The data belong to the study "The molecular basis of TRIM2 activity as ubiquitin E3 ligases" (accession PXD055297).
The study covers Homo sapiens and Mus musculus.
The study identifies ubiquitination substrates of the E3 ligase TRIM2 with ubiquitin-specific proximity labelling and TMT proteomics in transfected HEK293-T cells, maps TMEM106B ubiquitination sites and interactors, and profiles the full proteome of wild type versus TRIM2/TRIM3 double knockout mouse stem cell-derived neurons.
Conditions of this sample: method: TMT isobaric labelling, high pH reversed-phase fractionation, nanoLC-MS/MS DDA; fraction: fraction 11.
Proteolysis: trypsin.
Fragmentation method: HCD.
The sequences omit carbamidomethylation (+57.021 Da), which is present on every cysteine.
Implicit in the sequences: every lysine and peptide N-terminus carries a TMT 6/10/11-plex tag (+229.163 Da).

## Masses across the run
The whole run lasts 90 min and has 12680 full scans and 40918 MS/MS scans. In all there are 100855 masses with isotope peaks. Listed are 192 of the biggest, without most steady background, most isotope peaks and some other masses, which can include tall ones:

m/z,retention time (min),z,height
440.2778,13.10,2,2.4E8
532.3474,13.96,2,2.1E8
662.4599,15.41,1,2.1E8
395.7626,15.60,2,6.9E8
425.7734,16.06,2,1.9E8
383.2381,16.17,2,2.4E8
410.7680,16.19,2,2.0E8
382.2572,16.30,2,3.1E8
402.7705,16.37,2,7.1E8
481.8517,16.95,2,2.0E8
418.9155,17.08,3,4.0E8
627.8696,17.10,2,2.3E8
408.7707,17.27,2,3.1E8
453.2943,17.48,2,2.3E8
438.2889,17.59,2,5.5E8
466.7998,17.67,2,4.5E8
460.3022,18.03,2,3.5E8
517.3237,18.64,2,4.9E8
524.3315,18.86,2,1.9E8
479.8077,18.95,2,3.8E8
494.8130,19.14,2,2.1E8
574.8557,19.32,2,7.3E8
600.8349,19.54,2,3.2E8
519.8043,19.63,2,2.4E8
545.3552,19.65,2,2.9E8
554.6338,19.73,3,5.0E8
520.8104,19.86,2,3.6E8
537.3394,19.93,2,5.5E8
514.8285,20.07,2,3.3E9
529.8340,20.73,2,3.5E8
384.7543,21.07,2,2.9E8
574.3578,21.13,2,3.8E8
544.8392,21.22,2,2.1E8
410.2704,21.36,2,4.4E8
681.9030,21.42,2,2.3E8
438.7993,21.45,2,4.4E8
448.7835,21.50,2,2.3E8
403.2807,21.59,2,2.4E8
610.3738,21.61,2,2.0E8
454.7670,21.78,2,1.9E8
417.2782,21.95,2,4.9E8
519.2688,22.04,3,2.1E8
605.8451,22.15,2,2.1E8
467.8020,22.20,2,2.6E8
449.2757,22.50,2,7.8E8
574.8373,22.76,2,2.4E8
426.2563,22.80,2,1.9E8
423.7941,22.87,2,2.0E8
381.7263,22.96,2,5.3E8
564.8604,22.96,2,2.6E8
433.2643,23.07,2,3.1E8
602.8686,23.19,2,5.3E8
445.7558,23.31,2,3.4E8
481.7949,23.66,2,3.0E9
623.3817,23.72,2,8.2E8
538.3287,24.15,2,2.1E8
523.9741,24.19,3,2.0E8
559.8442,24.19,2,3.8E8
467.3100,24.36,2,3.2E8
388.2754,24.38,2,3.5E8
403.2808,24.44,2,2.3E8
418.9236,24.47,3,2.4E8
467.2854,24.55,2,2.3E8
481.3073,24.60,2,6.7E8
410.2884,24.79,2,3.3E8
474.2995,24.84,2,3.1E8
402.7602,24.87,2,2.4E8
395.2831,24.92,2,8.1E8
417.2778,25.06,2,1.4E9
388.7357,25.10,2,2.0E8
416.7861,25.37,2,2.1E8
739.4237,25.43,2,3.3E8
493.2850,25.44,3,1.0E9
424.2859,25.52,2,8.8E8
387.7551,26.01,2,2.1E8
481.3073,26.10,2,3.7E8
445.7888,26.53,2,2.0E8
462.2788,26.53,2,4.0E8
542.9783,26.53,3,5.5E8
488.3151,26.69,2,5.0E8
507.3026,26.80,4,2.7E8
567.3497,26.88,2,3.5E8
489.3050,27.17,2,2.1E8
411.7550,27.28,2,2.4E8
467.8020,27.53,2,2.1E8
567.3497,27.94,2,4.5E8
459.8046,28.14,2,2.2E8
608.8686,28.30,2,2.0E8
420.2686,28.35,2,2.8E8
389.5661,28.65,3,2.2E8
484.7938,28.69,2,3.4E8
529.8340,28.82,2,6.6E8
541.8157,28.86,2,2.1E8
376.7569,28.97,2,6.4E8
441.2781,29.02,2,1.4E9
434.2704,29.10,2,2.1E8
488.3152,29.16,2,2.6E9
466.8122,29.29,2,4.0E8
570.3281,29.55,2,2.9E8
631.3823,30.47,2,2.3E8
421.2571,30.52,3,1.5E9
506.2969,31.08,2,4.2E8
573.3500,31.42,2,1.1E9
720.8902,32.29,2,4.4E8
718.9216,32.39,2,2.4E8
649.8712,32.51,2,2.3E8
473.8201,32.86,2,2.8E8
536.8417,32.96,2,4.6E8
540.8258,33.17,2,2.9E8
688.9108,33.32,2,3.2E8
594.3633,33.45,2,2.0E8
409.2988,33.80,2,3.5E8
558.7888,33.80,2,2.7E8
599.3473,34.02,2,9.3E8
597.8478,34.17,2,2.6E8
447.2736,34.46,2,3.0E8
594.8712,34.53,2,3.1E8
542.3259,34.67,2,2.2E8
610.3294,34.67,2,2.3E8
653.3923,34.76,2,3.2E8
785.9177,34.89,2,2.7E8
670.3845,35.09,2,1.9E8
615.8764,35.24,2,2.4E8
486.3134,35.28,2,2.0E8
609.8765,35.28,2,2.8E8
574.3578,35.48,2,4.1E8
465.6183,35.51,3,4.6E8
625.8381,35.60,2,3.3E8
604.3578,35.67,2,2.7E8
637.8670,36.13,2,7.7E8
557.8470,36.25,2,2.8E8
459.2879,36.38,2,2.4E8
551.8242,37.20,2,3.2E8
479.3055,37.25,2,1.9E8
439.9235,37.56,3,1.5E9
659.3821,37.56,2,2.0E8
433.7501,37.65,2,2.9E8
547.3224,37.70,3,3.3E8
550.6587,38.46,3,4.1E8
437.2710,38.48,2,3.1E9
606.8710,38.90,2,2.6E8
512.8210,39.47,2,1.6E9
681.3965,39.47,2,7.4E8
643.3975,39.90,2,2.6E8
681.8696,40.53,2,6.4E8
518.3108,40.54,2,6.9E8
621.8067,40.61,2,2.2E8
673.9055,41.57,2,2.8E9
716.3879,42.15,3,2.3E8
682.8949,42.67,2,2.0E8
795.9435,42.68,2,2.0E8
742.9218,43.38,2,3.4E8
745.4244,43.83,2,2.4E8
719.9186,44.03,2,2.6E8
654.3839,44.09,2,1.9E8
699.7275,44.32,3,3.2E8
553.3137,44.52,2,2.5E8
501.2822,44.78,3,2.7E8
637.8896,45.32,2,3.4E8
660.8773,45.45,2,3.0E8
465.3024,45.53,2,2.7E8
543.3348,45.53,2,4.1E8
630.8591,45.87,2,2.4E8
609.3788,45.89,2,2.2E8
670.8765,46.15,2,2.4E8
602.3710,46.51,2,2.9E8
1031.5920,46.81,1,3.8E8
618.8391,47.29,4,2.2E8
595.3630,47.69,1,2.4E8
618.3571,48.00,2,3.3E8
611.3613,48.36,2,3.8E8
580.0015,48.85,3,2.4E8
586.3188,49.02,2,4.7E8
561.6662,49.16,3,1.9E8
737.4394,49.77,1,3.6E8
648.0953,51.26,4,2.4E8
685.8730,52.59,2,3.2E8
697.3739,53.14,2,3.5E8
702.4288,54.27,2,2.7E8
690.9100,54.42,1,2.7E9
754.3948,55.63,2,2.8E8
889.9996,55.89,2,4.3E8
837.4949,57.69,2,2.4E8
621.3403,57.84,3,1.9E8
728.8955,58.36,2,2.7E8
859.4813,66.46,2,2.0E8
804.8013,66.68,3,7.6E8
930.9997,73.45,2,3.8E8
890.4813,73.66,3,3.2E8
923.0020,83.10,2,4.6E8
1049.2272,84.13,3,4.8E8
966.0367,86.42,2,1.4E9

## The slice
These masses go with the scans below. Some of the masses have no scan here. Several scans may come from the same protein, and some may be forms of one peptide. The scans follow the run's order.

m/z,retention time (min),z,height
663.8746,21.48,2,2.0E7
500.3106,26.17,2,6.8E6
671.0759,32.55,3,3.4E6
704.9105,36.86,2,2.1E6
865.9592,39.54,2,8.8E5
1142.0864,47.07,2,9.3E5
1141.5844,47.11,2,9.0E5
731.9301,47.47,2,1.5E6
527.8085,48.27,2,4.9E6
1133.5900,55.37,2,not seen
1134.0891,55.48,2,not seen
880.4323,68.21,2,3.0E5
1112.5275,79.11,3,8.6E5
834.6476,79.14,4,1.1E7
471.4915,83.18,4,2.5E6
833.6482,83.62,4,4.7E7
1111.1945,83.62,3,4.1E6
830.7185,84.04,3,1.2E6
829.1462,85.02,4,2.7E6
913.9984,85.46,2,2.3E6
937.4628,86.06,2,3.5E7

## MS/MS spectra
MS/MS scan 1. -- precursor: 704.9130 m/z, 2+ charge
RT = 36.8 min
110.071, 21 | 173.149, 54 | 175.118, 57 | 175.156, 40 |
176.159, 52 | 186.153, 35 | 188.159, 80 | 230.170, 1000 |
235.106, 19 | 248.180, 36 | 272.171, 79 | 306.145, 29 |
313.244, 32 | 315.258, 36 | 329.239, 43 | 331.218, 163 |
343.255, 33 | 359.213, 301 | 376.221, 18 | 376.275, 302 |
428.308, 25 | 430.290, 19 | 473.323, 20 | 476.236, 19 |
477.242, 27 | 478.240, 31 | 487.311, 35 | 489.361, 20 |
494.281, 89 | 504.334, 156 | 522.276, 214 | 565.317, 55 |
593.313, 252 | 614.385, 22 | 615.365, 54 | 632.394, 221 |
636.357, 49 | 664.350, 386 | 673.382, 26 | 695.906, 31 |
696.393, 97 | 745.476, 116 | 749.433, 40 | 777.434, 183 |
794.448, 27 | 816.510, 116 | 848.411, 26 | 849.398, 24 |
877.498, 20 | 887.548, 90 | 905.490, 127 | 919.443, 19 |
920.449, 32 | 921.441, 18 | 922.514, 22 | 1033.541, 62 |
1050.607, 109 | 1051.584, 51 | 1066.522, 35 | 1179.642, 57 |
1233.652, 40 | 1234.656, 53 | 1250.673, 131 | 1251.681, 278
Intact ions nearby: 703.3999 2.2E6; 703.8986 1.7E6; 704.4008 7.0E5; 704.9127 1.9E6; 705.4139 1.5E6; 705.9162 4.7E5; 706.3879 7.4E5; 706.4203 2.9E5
Annotated peaks: y1 = 376.28; y2 = 504.33; y3 = 632.39; y4 = 745.48; y5 = 816.51; y6 = 887.55; y7 = 1050.61; b1 = 359.21; b2 = 522.28; b3 = 593.31; b4 = 664.35; b5 = 777.43; b6 = 905.49; b7 = 1033.54; y2-NH3 = 487.31; y3-H2O = 614.39; y3-NH3 = 615.37; a1 = 331.22; a2 = 494.28; a3 = 565.32; a4 = 636.36; a5 = 749.43; a6 = 877.50; precursor-H2O 2+ = 695.91; internal YA = 235.11; internal YAA = 306.15; tag ion = 230.17
Ranking:
- EYAAIQQK (confidence 99%)

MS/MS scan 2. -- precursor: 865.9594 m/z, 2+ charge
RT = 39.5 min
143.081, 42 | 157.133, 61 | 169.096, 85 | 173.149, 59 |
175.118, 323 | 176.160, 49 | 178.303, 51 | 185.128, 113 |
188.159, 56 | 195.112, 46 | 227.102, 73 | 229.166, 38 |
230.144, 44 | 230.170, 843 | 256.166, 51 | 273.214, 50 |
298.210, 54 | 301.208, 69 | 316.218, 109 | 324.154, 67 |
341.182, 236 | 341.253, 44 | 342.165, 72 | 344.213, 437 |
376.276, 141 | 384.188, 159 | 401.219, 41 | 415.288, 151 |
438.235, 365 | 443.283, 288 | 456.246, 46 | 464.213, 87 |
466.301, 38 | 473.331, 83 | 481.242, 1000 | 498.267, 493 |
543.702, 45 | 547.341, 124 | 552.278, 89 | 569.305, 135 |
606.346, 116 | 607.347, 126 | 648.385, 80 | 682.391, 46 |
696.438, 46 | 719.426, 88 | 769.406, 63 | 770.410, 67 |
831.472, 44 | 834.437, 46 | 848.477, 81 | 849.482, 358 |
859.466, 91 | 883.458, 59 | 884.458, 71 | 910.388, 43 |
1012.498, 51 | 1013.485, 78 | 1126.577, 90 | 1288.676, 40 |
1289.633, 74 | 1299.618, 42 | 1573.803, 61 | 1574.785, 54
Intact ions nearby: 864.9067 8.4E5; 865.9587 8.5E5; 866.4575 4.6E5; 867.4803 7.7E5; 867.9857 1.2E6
Annotated peaks: y1 = 376.28; y3 = 547.34; y4 = 648.39; y5 = 719.43; y6 = 848.48; b1 = 344.21; b2 = 443.28; b3 = 606.35; b4 = 769.41; b5 = 883.46; b6 = 1012.50; a1 = 316.22; a2 = 415.29; tag ion = 230.17
Ranking:
- NVYYNEATGNK (confidence 99%)

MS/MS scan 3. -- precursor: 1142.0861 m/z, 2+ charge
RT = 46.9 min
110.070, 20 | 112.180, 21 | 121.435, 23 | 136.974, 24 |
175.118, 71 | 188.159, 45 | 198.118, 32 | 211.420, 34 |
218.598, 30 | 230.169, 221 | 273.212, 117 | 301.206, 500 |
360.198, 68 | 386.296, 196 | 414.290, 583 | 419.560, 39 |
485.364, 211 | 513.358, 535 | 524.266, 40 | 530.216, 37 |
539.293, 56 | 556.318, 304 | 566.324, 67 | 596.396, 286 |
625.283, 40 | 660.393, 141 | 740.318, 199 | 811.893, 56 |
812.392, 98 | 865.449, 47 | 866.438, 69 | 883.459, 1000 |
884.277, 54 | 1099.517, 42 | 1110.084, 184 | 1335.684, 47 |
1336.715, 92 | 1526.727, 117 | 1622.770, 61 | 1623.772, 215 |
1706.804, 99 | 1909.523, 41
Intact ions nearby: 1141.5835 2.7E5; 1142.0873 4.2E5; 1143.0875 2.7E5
Annotated peaks: y1 = 175.12; y4 = 360.20; y6 = 556.32; y9 = 883.46; y16 = 1622.77; y16 2+ = 811.89; b1 = 301.21; b2 = 414.29; b3 = 513.36; b4 = 660.39; y6-NH3 = 539.29; y9-H2O = 865.45; y9-NH3 = 866.44; b4-CH4SO = 596.40; a1 = 273.21; a2 = 386.30; a3 = 485.36; internal PTEPV = 524.27; tag ion = 230.17; y16 2+ isotope = 812.39; y16 isotope = 1623.77
Ranking:
- ALVM[+15.9949]PPNSQTDPTEPVGGAR picked at isotope +1 (confidence 90%)

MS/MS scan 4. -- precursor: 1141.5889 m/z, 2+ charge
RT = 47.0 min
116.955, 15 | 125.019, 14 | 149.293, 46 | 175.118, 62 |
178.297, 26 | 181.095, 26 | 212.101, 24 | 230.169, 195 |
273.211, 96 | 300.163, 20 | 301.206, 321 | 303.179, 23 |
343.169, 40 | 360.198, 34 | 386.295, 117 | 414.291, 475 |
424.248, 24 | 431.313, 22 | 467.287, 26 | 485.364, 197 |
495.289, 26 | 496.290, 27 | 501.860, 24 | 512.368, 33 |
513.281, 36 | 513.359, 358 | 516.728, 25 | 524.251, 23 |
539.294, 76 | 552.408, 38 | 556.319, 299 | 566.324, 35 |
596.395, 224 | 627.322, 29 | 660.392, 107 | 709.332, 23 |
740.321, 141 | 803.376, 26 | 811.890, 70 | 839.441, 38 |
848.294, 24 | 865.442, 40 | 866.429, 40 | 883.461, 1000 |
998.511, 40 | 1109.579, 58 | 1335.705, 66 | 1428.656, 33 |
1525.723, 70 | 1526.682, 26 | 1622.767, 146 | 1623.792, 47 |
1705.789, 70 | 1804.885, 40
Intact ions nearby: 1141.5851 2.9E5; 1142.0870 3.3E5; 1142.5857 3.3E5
Annotated peaks: y1 = 175.12; y3 = 303.18; y4 = 360.20; y6 = 556.32; y9 = 883.46; y14 = 1428.66; y15 = 1525.72; y16 = 1622.77; y16 2+ = 811.89; b1 = 301.21; b2 = 414.29; b3 = 513.36; b4 = 660.39; y4-NH3 = 343.17; y6-NH3 = 539.29; y9-H2O = 865.44; y9-NH3 = 866.43; y16-NH3 2+ = 803.38; y18-CH4SO = 1804.89; b4-CH4SO = 596.40; b11-CH4SO = 1335.71; a1 = 273.21; a2 = 386.30; a3 = 485.36; precursor-CH4SO 2+ = 1109.58; internal PN = 212.10; tag ion = 230.17
Ranking:
- ALVM[+15.9949]PPNSQTDPTEPVGGAR (confidence 99%)

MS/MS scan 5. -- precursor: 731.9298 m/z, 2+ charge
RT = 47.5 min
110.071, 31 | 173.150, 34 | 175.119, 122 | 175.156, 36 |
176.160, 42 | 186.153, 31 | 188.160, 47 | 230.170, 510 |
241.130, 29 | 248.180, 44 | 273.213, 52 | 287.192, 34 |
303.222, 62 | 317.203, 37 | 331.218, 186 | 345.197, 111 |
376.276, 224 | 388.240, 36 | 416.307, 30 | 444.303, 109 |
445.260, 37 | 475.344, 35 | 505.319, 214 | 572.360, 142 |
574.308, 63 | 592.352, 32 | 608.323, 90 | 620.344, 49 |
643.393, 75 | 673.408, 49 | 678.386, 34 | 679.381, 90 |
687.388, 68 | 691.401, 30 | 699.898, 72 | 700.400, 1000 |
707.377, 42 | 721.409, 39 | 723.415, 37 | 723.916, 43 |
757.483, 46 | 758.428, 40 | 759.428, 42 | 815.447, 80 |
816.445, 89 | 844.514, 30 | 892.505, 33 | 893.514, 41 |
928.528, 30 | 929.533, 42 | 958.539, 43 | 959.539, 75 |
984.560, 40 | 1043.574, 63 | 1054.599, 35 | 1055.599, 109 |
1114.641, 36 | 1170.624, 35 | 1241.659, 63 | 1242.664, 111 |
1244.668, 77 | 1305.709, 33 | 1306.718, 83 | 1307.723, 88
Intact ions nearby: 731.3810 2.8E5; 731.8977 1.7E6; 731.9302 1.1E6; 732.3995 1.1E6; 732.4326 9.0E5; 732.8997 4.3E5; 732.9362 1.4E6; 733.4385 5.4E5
Annotated peaks: y1 = 376.28; y2 = 505.32; y3 = 620.34; y4 = 707.38; b1 = 331.22; b2 = 444.30; b3 = 572.36; b4 = 643.39; b7 = 958.54; a1 = 303.22; a2 = 416.31; precursor-NH3 2+ = 723.42; tag ion = 230.17; precursor-NH3 2+ isotope = 723.92
Ranking:
- TLQALSN[+0.9840]EK (confidence 99%)

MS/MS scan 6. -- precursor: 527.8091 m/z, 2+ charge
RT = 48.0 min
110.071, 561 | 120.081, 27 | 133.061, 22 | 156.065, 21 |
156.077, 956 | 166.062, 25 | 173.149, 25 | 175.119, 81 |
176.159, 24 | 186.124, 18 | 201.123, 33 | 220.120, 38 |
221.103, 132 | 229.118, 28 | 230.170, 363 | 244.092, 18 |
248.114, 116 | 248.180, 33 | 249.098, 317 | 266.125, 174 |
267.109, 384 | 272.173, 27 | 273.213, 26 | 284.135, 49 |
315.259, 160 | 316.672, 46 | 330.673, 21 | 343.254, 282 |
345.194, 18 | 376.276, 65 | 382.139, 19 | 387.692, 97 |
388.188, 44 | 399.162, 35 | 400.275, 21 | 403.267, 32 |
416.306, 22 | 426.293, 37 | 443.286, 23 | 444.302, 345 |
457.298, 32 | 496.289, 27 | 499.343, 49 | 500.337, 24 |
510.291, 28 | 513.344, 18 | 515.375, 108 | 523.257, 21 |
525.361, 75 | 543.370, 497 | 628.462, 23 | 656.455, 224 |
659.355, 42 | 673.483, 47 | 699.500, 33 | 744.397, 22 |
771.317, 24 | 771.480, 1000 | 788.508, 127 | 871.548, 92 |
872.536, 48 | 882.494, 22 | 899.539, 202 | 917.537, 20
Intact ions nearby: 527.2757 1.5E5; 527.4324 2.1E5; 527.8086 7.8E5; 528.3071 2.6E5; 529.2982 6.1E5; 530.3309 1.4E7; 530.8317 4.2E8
Annotated peaks: y1 = 156.08; y2 = 284.14; y3 = 399.16; b1 = 343.25; b2 = 444.30; b3 = 543.37; b4 = 656.46; b5 = 771.48; b6 = 899.54; y2-H2O = 266.13; y2-NH3 = 267.11; y3-NH3 = 382.14; y4-NH3 2+ = 248.11; b2-H2O = 426.29; b3-H2O = 525.36; a1 = 315.26; a2 = 416.31; a3 = 515.38; a4 = 628.46; a6 = 871.55; internal TV = 201.12; internal LD = 229.12; internal DQ = 244.09; immonium H = 110.07; tag ion = 230.17
Ranking:
- ITVLDQH (confidence 99%)

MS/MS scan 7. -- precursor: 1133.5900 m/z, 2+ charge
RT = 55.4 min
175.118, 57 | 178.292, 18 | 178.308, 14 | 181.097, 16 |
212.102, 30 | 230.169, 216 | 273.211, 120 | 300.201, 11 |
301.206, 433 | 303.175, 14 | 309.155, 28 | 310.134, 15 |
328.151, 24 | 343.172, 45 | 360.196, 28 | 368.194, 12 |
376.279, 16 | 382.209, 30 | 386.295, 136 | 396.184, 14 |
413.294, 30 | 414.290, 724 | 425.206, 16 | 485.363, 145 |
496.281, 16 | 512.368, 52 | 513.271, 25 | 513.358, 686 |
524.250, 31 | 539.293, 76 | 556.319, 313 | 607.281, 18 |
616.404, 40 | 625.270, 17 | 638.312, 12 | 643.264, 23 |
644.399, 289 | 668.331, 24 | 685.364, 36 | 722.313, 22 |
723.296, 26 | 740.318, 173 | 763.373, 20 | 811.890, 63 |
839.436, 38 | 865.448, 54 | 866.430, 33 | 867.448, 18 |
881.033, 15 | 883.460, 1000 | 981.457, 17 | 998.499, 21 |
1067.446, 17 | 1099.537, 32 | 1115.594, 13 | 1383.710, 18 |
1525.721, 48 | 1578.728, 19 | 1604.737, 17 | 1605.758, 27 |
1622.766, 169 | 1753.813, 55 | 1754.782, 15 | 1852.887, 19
Compared with scan 4, this peptide measures about 16.00 Da lighter. Recurring here: scan 4's y1, y3, y4, y6, y9, y15, y16 and y16 2+. Moved by the same mass: scan 4's b4 to 644.40.
Annotated peaks: y1 = 175.12; y3 = 303.18; y4 = 360.20; y6 = 556.32; y7 = 685.36; y9 = 883.46; y11 = 1099.54; y15 = 1525.72; y16 = 1622.77; y16 2+ = 811.89; y17 = 1753.81; y18 = 1852.89; b1 = 301.21; b2 = 414.29; b3 = 513.36; b4 = 644.40; b11 = 1383.71; y4-NH3 = 343.17; y6-NH3 = 539.29; y7-NH3 = 668.33; y9-H2O = 865.45; y9-NH3 = 866.43; y10-NH3 = 981.46; y16-NH3 = 1605.76; a1 = 273.21; a2 = 386.30; a3 = 485.36; a4 = 616.40; internal PN = 212.10; internal PPN = 309.16; internal PTE = 328.15; internal PVGGA = 382.21; internal PPNS = 396.18; internal PNSQTD = 643.26; tag ion = 230.17
Ranking:
- ALVMPPNSQTDPTEPVGGAR (confidence 99%)

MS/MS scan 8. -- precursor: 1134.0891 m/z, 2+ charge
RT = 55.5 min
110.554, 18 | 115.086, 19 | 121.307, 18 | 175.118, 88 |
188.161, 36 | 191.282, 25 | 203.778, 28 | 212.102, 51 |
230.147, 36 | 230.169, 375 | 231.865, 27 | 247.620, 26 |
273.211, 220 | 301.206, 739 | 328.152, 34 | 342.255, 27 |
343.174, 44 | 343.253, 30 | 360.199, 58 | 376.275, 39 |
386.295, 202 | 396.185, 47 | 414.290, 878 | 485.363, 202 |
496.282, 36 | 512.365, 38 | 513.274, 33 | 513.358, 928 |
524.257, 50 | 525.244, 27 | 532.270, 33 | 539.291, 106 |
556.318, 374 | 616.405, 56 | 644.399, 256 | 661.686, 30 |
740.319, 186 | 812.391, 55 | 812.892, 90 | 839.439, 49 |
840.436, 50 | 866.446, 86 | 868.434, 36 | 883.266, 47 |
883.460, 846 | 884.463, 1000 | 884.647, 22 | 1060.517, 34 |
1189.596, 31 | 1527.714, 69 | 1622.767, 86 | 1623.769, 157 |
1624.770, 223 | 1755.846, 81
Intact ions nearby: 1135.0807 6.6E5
Annotated peaks: y1 = 175.12; y4 = 360.20; y6 = 556.32; y9 = 883.46; y16 = 1622.77; b1 = 301.21; b2 = 414.29; b3 = 513.36; b4 = 644.40; y4-NH3 = 343.17; y6-NH3 = 539.29; a1 = 273.21; a2 = 386.30; a3 = 485.36; a4 = 616.41; internal PN = 212.10; internal PTE = 328.15; internal PPNS = 396.19; tag ion = 230.17; y9 isotope = 884.46; y16 isotope = 1623.77; y16 2nd isotope = 1624.77
Ranking:
- ALVMPPNSQTDPTEPVGGAR picked at isotope +1 (confidence 90%)

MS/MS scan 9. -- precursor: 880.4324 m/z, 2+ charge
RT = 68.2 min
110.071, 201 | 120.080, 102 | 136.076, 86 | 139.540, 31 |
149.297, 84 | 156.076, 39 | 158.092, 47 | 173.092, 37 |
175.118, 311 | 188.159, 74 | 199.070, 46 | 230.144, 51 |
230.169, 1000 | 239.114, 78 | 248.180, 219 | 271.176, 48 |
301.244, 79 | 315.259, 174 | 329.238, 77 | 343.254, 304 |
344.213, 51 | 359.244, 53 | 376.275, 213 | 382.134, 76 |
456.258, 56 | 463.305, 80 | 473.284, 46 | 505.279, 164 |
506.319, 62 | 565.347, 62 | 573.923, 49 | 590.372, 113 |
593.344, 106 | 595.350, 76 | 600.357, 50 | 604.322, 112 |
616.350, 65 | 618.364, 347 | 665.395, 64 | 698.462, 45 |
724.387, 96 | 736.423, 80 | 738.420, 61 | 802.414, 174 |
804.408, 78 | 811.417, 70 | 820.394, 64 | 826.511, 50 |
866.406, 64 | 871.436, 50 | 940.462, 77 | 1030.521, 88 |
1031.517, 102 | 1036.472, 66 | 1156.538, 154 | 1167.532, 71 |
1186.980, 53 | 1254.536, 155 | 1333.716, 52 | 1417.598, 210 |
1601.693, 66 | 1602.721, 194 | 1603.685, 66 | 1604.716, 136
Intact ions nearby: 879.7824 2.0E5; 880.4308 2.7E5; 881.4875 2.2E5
Annotated peaks: y1 = 175.12; y3 = 359.24; y4 = 473.28; y5 = 604.32; y7 = 820.39; y9 = 1036.47; y10 = 1167.53; y11 = 1254.54; y12 = 1417.60; b1 = 343.25; b2 = 506.32; b3 = 593.34; b4 = 724.39; b5 = 811.42; b6 = 940.46; b8 = 1156.54; y1-NH3 = 158.09; y2-NH3 = 271.18; y4-NH3 = 456.26; a1 = 315.26; a3 = 565.35; precursor-H2O 2+ = 871.44; immonium Y = 136.08; tag ion = 230.17
Ranking:
- LYSMSESEMNALR (confidence 99%)

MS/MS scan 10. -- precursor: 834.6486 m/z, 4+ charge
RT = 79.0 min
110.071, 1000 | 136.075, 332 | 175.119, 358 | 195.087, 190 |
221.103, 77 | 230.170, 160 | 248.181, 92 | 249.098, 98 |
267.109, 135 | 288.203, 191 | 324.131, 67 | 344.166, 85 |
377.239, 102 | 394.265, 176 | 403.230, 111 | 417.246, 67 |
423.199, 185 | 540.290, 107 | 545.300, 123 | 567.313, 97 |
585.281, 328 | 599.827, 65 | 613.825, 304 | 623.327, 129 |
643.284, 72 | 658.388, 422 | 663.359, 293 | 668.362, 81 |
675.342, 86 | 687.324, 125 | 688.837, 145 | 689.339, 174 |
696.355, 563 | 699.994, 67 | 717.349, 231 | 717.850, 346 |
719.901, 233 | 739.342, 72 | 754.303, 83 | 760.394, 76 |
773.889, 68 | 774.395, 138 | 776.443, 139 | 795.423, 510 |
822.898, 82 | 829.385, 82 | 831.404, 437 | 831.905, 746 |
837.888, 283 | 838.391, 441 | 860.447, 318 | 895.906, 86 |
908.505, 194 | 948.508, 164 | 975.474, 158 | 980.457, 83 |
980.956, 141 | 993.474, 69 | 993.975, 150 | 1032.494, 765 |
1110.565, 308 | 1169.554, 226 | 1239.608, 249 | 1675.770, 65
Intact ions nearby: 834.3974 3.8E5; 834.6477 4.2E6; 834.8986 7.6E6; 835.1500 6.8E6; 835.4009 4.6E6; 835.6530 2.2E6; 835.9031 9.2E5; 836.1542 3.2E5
Annotated peaks: y1 = 175.12; y3 = 417.25; y4 = 545.30; y5 = 658.39; y7 = 860.45; y8 = 975.47; y9 = 1032.49; y10 = 1169.55; y10 2+ = 585.28; y15 2+ = 837.89; y18 2+ = 980.46; b1 = 377.24; b2 = 567.31; b3 = 696.36; b4 = 795.42; b5 = 908.51; b7 = 1110.57; b8 = 1239.61; b9 2+ = 688.84; b10 2+ = 717.35; b11 2+ = 773.89; b12 2+ = 831.40; b16-H2O 2+ = 993.47; a3 = 668.36; internal HG = 195.09; internal EH-H2O = 249.10; internal EH = 267.11; internal EHG = 324.13; internal HGID = 423.20; internal PTGSYH = 643.28; immonium H = 110.07; immonium Y = 136.08; tag ion = 230.17; b9 2+ isotope = 689.34; b10 2+ isotope = 717.85; b12 2+ isotope = 831.91; y15 2+ isotope = 838.39; y18 2+ isotope = 980.96; b16-H2O 2+ isotope = 993.98
Ranking:
- FW[+3.9949]EVISDEHGIDPTGSYHGDSDLQLER (confidence 90%)

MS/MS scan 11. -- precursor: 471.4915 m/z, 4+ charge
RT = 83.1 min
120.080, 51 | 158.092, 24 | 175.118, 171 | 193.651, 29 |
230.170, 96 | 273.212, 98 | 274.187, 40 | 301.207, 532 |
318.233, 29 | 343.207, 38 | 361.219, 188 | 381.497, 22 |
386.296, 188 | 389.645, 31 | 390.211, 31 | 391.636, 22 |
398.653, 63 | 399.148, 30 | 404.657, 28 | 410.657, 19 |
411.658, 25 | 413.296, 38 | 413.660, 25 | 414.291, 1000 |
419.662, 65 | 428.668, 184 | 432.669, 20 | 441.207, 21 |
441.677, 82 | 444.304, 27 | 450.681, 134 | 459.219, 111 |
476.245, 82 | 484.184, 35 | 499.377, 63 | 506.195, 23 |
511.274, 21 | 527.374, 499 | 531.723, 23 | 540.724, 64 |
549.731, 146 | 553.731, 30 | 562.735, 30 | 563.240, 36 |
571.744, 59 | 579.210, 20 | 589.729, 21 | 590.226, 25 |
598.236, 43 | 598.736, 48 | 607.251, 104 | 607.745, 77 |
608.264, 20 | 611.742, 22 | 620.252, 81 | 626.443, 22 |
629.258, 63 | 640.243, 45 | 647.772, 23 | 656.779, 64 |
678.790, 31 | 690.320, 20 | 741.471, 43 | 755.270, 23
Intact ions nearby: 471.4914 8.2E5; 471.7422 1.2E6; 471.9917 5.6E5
Annotated peaks: y1 = 175.12; y2 = 274.19; y3 = 361.22; y4 = 476.25; y10 2+ = 571.74; y11 2+ = 629.26; y12 2+ = 678.79; b1 = 301.21; b2 = 414.29; b3 = 527.37; b4 = 626.44; b5 = 741.47; y1-NH3 = 158.09; y3-H2O = 343.21; y4-NH3 = 459.22; y6-H2O = 690.32; y9-H2O 2+ = 506.20; y10-H2O 2+ = 562.74; y11-H2O 2+ = 620.25; a1 = 273.21; a2 = 386.30; a3 = 499.38; tag ion = 230.17; y10-H2O 2+ isotope = 563.24
Ranking:
- AILVDLEPGTMDSVR, carrying a calcium ion in place of two protons (+37.947 Da) at an undetermined site (confidence 90%)

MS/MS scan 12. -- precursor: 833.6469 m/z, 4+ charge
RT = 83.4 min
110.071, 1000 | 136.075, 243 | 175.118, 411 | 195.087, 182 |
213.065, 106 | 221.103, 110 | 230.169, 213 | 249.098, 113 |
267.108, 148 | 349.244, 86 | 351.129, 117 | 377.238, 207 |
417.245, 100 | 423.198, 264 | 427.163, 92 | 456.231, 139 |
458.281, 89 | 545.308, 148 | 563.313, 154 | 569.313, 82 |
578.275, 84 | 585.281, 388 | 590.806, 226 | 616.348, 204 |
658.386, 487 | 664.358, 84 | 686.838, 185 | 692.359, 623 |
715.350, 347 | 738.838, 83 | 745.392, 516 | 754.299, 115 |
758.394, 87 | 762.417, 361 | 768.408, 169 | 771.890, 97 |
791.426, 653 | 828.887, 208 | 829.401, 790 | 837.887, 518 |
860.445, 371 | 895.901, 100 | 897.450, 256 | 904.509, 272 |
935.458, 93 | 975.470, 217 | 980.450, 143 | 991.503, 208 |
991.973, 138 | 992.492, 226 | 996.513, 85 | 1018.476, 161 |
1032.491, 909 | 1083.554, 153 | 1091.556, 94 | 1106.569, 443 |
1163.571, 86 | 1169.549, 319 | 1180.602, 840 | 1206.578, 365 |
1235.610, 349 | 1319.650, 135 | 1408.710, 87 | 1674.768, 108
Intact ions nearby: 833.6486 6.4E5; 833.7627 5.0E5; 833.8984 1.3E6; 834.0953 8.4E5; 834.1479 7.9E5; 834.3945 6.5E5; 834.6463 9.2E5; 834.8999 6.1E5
Compared with scan 10, this peptide measures about 4.01 Da lighter. The peaks in common include scan 10's y5, y7, y8, y9, y10, y10 2+, y15 2+ and y18 2+. Shifted by that mass: that scan's b2 to 563.31, b3 to 692.36, b4 to 791.43, b5 to 904.51, b7 to 1106.57.
Annotated peaks: y1 = 175.12; y3 = 417.25; y5 = 658.39; y7 = 860.45; y8 = 975.47; y9 = 1032.49; y10 = 1169.55; y10 2+ = 585.28; y13 2+ = 738.84; y15 = 1674.77; y15 2+ = 837.89; y18 2+ = 980.45; b1 = 377.24; b2 = 563.31; b3 = 692.36; b4 = 791.43; b5 = 904.51; b7 = 1106.57; b8 = 1235.61; b9 2+ = 686.84; b10 2+ = 715.35; b11 2+ = 771.89; b12 2+ = 829.40; y15-H2O 2+ = 828.89; a1 = 349.24; a3 = 664.36; internal HG = 195.09; internal EH-H2O = 249.10; internal EH = 267.11; internal HGID = 423.20; immonium H = 110.07; immonium Y = 136.08; tag ion = 230.17
Ranking:
- FWEVISDEHGIDPTGSYHGDSDLQLER (confidence 99%)

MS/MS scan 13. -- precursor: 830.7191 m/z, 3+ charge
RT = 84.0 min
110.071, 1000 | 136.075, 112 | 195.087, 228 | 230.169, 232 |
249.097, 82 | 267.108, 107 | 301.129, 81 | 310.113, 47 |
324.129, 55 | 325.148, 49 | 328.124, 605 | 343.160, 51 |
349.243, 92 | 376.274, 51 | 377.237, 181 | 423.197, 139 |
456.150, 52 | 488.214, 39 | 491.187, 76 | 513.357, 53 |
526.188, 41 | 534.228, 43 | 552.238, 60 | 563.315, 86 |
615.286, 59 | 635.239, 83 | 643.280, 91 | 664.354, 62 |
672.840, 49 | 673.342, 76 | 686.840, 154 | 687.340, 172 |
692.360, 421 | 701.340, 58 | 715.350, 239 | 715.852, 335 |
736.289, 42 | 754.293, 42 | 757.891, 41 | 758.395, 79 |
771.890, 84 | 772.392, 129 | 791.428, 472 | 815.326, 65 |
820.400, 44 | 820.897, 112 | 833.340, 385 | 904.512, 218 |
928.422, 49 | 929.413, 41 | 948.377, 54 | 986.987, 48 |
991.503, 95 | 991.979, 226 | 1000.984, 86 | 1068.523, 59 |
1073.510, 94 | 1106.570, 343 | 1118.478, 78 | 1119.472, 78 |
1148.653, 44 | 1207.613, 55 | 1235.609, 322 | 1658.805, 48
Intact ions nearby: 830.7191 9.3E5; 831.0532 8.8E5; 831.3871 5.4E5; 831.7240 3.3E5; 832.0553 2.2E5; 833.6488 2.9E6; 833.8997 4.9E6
Relative to scan 12, the neutral mass is about 841.42 Da lighter. Recurring here: that scan's b3, b4, b5, b7, b8, b9 2+, b10 2+ and b11 2+. Shifted by that mass: scan 12's y10 to 328.12 (y3 here), y15 to 833.34 (y8 here).
Annotated peaks: y3 = 328.12; y4 = 491.19; y6 = 635.24; y7 = 736.29; y8 = 833.34; y11 = 1118.48; y18 3+ = 643.28; b1 = 377.24; b2 = 563.32; b3 = 692.36; b4 = 791.43; b5 = 904.51; b7 = 1106.57; b8 = 1235.61; b9 2+ = 686.84; b10 2+ = 715.35; b11 2+ = 771.89; y3-H2O = 310.11; y8-H2O = 815.33; b12-H2O 2+ = 820.40; a1 = 349.24; a8 = 1207.61; internal HG = 195.09; internal EH-H2O = 249.10; internal EH = 267.11; internal YH = 301.13; internal EHG = 324.13; internal PTGS = 343.16; internal HGID = 423.20; immonium H = 110.07; immonium Y = 136.08; tag ion = 230.17; b9 2+ isotope = 687.34; b10 2+ isotope = 715.85; b11 2+ isotope = 772.39; y11 isotope = 1119.47
Ranking:
- FWEVISDEHGIDPTGSYHGD (confidence 99%)

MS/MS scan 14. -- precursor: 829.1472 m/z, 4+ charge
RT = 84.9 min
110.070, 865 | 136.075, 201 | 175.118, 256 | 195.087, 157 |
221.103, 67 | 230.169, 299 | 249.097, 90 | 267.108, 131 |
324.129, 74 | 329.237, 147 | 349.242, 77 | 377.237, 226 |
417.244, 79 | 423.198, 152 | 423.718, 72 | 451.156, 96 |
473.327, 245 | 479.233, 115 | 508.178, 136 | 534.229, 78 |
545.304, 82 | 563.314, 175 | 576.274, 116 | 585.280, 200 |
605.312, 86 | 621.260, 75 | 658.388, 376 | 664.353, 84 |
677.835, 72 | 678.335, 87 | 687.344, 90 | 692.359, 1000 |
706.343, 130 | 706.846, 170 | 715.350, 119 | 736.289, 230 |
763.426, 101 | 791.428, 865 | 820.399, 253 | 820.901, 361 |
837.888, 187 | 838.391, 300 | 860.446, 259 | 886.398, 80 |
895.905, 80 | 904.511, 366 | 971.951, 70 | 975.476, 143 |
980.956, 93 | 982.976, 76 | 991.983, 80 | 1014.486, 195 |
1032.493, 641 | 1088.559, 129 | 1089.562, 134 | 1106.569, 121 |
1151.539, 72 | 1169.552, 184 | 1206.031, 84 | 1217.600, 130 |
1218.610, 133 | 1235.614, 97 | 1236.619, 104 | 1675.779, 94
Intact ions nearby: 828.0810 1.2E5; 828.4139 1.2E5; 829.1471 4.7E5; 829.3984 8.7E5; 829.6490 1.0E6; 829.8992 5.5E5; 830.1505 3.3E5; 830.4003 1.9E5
Annotated peaks: no ion series assigned
Ranking: none found

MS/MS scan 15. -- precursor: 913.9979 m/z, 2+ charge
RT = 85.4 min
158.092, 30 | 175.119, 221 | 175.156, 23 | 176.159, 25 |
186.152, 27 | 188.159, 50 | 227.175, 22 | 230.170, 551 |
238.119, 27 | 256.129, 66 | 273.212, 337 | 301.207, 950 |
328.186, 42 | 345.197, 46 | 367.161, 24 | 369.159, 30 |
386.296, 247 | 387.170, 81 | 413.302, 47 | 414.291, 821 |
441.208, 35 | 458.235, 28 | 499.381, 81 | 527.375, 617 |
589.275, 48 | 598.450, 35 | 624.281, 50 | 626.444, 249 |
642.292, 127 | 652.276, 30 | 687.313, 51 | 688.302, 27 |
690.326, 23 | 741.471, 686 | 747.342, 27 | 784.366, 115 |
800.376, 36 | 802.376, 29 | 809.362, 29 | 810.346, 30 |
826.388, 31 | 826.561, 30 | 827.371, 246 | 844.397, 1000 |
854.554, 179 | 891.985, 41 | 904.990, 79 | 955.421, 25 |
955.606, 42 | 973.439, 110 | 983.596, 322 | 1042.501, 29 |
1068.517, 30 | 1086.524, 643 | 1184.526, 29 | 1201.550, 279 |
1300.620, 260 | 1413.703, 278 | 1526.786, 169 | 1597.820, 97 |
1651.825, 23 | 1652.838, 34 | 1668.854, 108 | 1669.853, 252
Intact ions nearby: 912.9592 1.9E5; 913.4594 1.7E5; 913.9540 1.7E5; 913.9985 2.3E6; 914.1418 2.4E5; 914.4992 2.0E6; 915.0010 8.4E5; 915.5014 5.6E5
Relative to scan 11, this peptide measures about 55.96 Da lighter. Recurring here: scan 11's b1, b2, b3, b4, b5 and y1.
Annotated peaks: y1 = 175.12; y4 = 458.24; y5 = 589.28; y6 = 690.33; y7 = 747.34; y8 = 844.40; y9 = 973.44; y10 = 1086.52; y11 = 1201.55; y12 = 1300.62; y13 = 1413.70; y14 = 1526.79; b1 = 301.21; b2 = 414.29; b3 = 527.38; b4 = 626.44; b5 = 741.47; b6 = 854.55; b7 = 983.60; y1-NH3 = 158.09; y4-NH3 = 441.21; y8-H2O = 826.39; y8-NH3 = 827.37; y9-H2O = 955.42; y10-H2O = 1068.52; y11-NH3 = 1184.53; a1 = 273.21; a2 = 386.30; a3 = 499.38; a4 = 598.45; a6 = 826.56; a7 = 955.61; precursor-H2O 2+ = 904.99; internal IL = 227.18; internal PGT-H2O = 238.12; internal PGT = 256.13; internal LVD = 328.19; internal PGTM = 387.17; tag ion = 230.17
Ranking:
- AILVDLEPGTMDS[-18.0106]VR (confidence 55%)
- AILVDLEPGTMD[-18.0106]SVR (confidence 35%)

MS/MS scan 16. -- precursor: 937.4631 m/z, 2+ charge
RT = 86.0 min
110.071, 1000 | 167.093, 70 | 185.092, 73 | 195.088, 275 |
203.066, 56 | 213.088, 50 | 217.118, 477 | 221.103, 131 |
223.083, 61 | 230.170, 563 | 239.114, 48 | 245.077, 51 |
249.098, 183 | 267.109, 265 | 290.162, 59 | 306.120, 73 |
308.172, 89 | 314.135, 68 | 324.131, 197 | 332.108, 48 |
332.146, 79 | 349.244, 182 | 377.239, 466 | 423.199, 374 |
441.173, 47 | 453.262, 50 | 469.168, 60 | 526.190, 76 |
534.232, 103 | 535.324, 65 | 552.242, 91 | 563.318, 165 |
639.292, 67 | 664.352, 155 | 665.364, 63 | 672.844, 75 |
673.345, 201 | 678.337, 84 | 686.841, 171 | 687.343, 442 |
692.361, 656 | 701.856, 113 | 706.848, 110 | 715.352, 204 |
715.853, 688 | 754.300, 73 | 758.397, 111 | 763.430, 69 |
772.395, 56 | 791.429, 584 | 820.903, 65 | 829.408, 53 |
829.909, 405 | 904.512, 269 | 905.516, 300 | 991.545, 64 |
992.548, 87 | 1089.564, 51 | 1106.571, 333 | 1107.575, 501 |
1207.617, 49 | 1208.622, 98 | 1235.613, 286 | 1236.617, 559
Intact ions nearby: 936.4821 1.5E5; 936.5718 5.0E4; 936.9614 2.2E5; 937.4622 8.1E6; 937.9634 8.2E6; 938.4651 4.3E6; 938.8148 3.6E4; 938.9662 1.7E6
Against scan 13, this peptide measures about 616.22 Da lighter. Recurring here: scan 13's b2, b3, b4, b5, b7, b8, b9 2+ and b10 2+. Shifted by that mass: that scan's y8 to 217.12 (y2 here).
Annotated peaks: y2 = 217.12; y3 = 332.15; b1 = 377.24; b2 = 563.32; b3 = 692.36; b4 = 791.43; b5 = 904.51; b6 = 991.55; b7 = 1106.57; b8 = 1235.61; b9 2+ = 686.84; b10 2+ = 715.35; b12 2+ = 829.41; y3-H2O = 314.14; a1 = 349.24; a2 = 535.32; a4 = 763.43; a8 = 1207.62; internal HG-CO = 167.09; internal DP-CO = 185.09; internal HG = 195.09; internal SD = 203.07; internal DP = 213.09; internal EH-CO = 239.11; internal DE = 245.08; internal EH-H2O = 249.10; internal EH = 267.11; internal EHG-H2O = 306.12; internal HGI = 308.17; internal EHG = 324.13; internal SDE = 332.11; internal HGID = 423.20; internal SDEH = 469.17; immonium H = 110.07; tag ion = 230.17; b5 isotope = 905.52
Ranking:
- FWEVISDEHGIDPT (confidence 99%)

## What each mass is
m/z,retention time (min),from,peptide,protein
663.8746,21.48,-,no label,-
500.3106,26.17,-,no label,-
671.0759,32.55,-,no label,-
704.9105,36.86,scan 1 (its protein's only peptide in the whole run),EYAAIQQK,Tbc1d16 (rests on one peptide)
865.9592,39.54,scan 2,NVYYNEATGNK,Tubb2b
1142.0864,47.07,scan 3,ALVM[+15.9949]PPNSQTDPTEPVGGAR picked at isotope +1,Peg10
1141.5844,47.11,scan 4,ALVM[+15.9949]PPNSQTDPTEPVGGAR,Peg10
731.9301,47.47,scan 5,TLQALSN[+0.9840]EK,Dcx
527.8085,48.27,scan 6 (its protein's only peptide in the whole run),ITVLDQH,Atat1 (rests on one peptide)
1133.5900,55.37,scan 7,ALVMPPNSQTDPTEPVGGAR,Peg10
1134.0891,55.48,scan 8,ALVMPPNSQTDPTEPVGGAR picked at isotope +1,Peg10
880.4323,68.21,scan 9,LYSMSESEMNALR,Peg10
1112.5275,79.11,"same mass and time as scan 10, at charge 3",FW[+3.9949]EVISDEHGIDPTGSYHGDSDLQLER,Tubb2b (or a close relative)
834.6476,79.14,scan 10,FW[+3.9949]EVISDEHGIDPTGSYHGDSDLQLER,Tubb2b (or a close relative)
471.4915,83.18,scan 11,AILVDLEPGTMDSVR with a calcium ion in place of two protons (+37.947 Da) (unlocalised),Tubb2b (or a close relative)
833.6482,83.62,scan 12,FWEVISDEHGIDPTGSYHGDSDLQLER,Tubb2b (or a close relative)
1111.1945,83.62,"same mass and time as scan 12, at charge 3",FWEVISDEHGIDPTGSYHGDSDLQLER,Tubb2b (or a close relative)
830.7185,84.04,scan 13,FWEVISDEHGIDPTGSYHGD,Tubb2b (or a close relative)
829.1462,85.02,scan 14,no label,-
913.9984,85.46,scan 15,AILVDLEPGTMDS[-18.0106]VR (site uncertain),Tubb2b (or a close relative)
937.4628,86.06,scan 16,FWEVISDEHGIDPT,Tubb2b (or a close relative)

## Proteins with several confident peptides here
- Scans 2, 10, 11, 12, 13, 15 and 16: 5 peptides of Tubulin beta-2B chain (Tubb2b, Q9CWF2). These scans cover residues 20-46, 48-58 and 63-77 of its 445 residues. 4 of the peptides could also come from a close relative.
- Scans 3, 4, 7, 8 and 9: 2 peptides of Retrotransposon-derived protein PEG10 (Peg10, Q7TN75). These scans cover residues 310-329 and 793-805 of its 958 residues.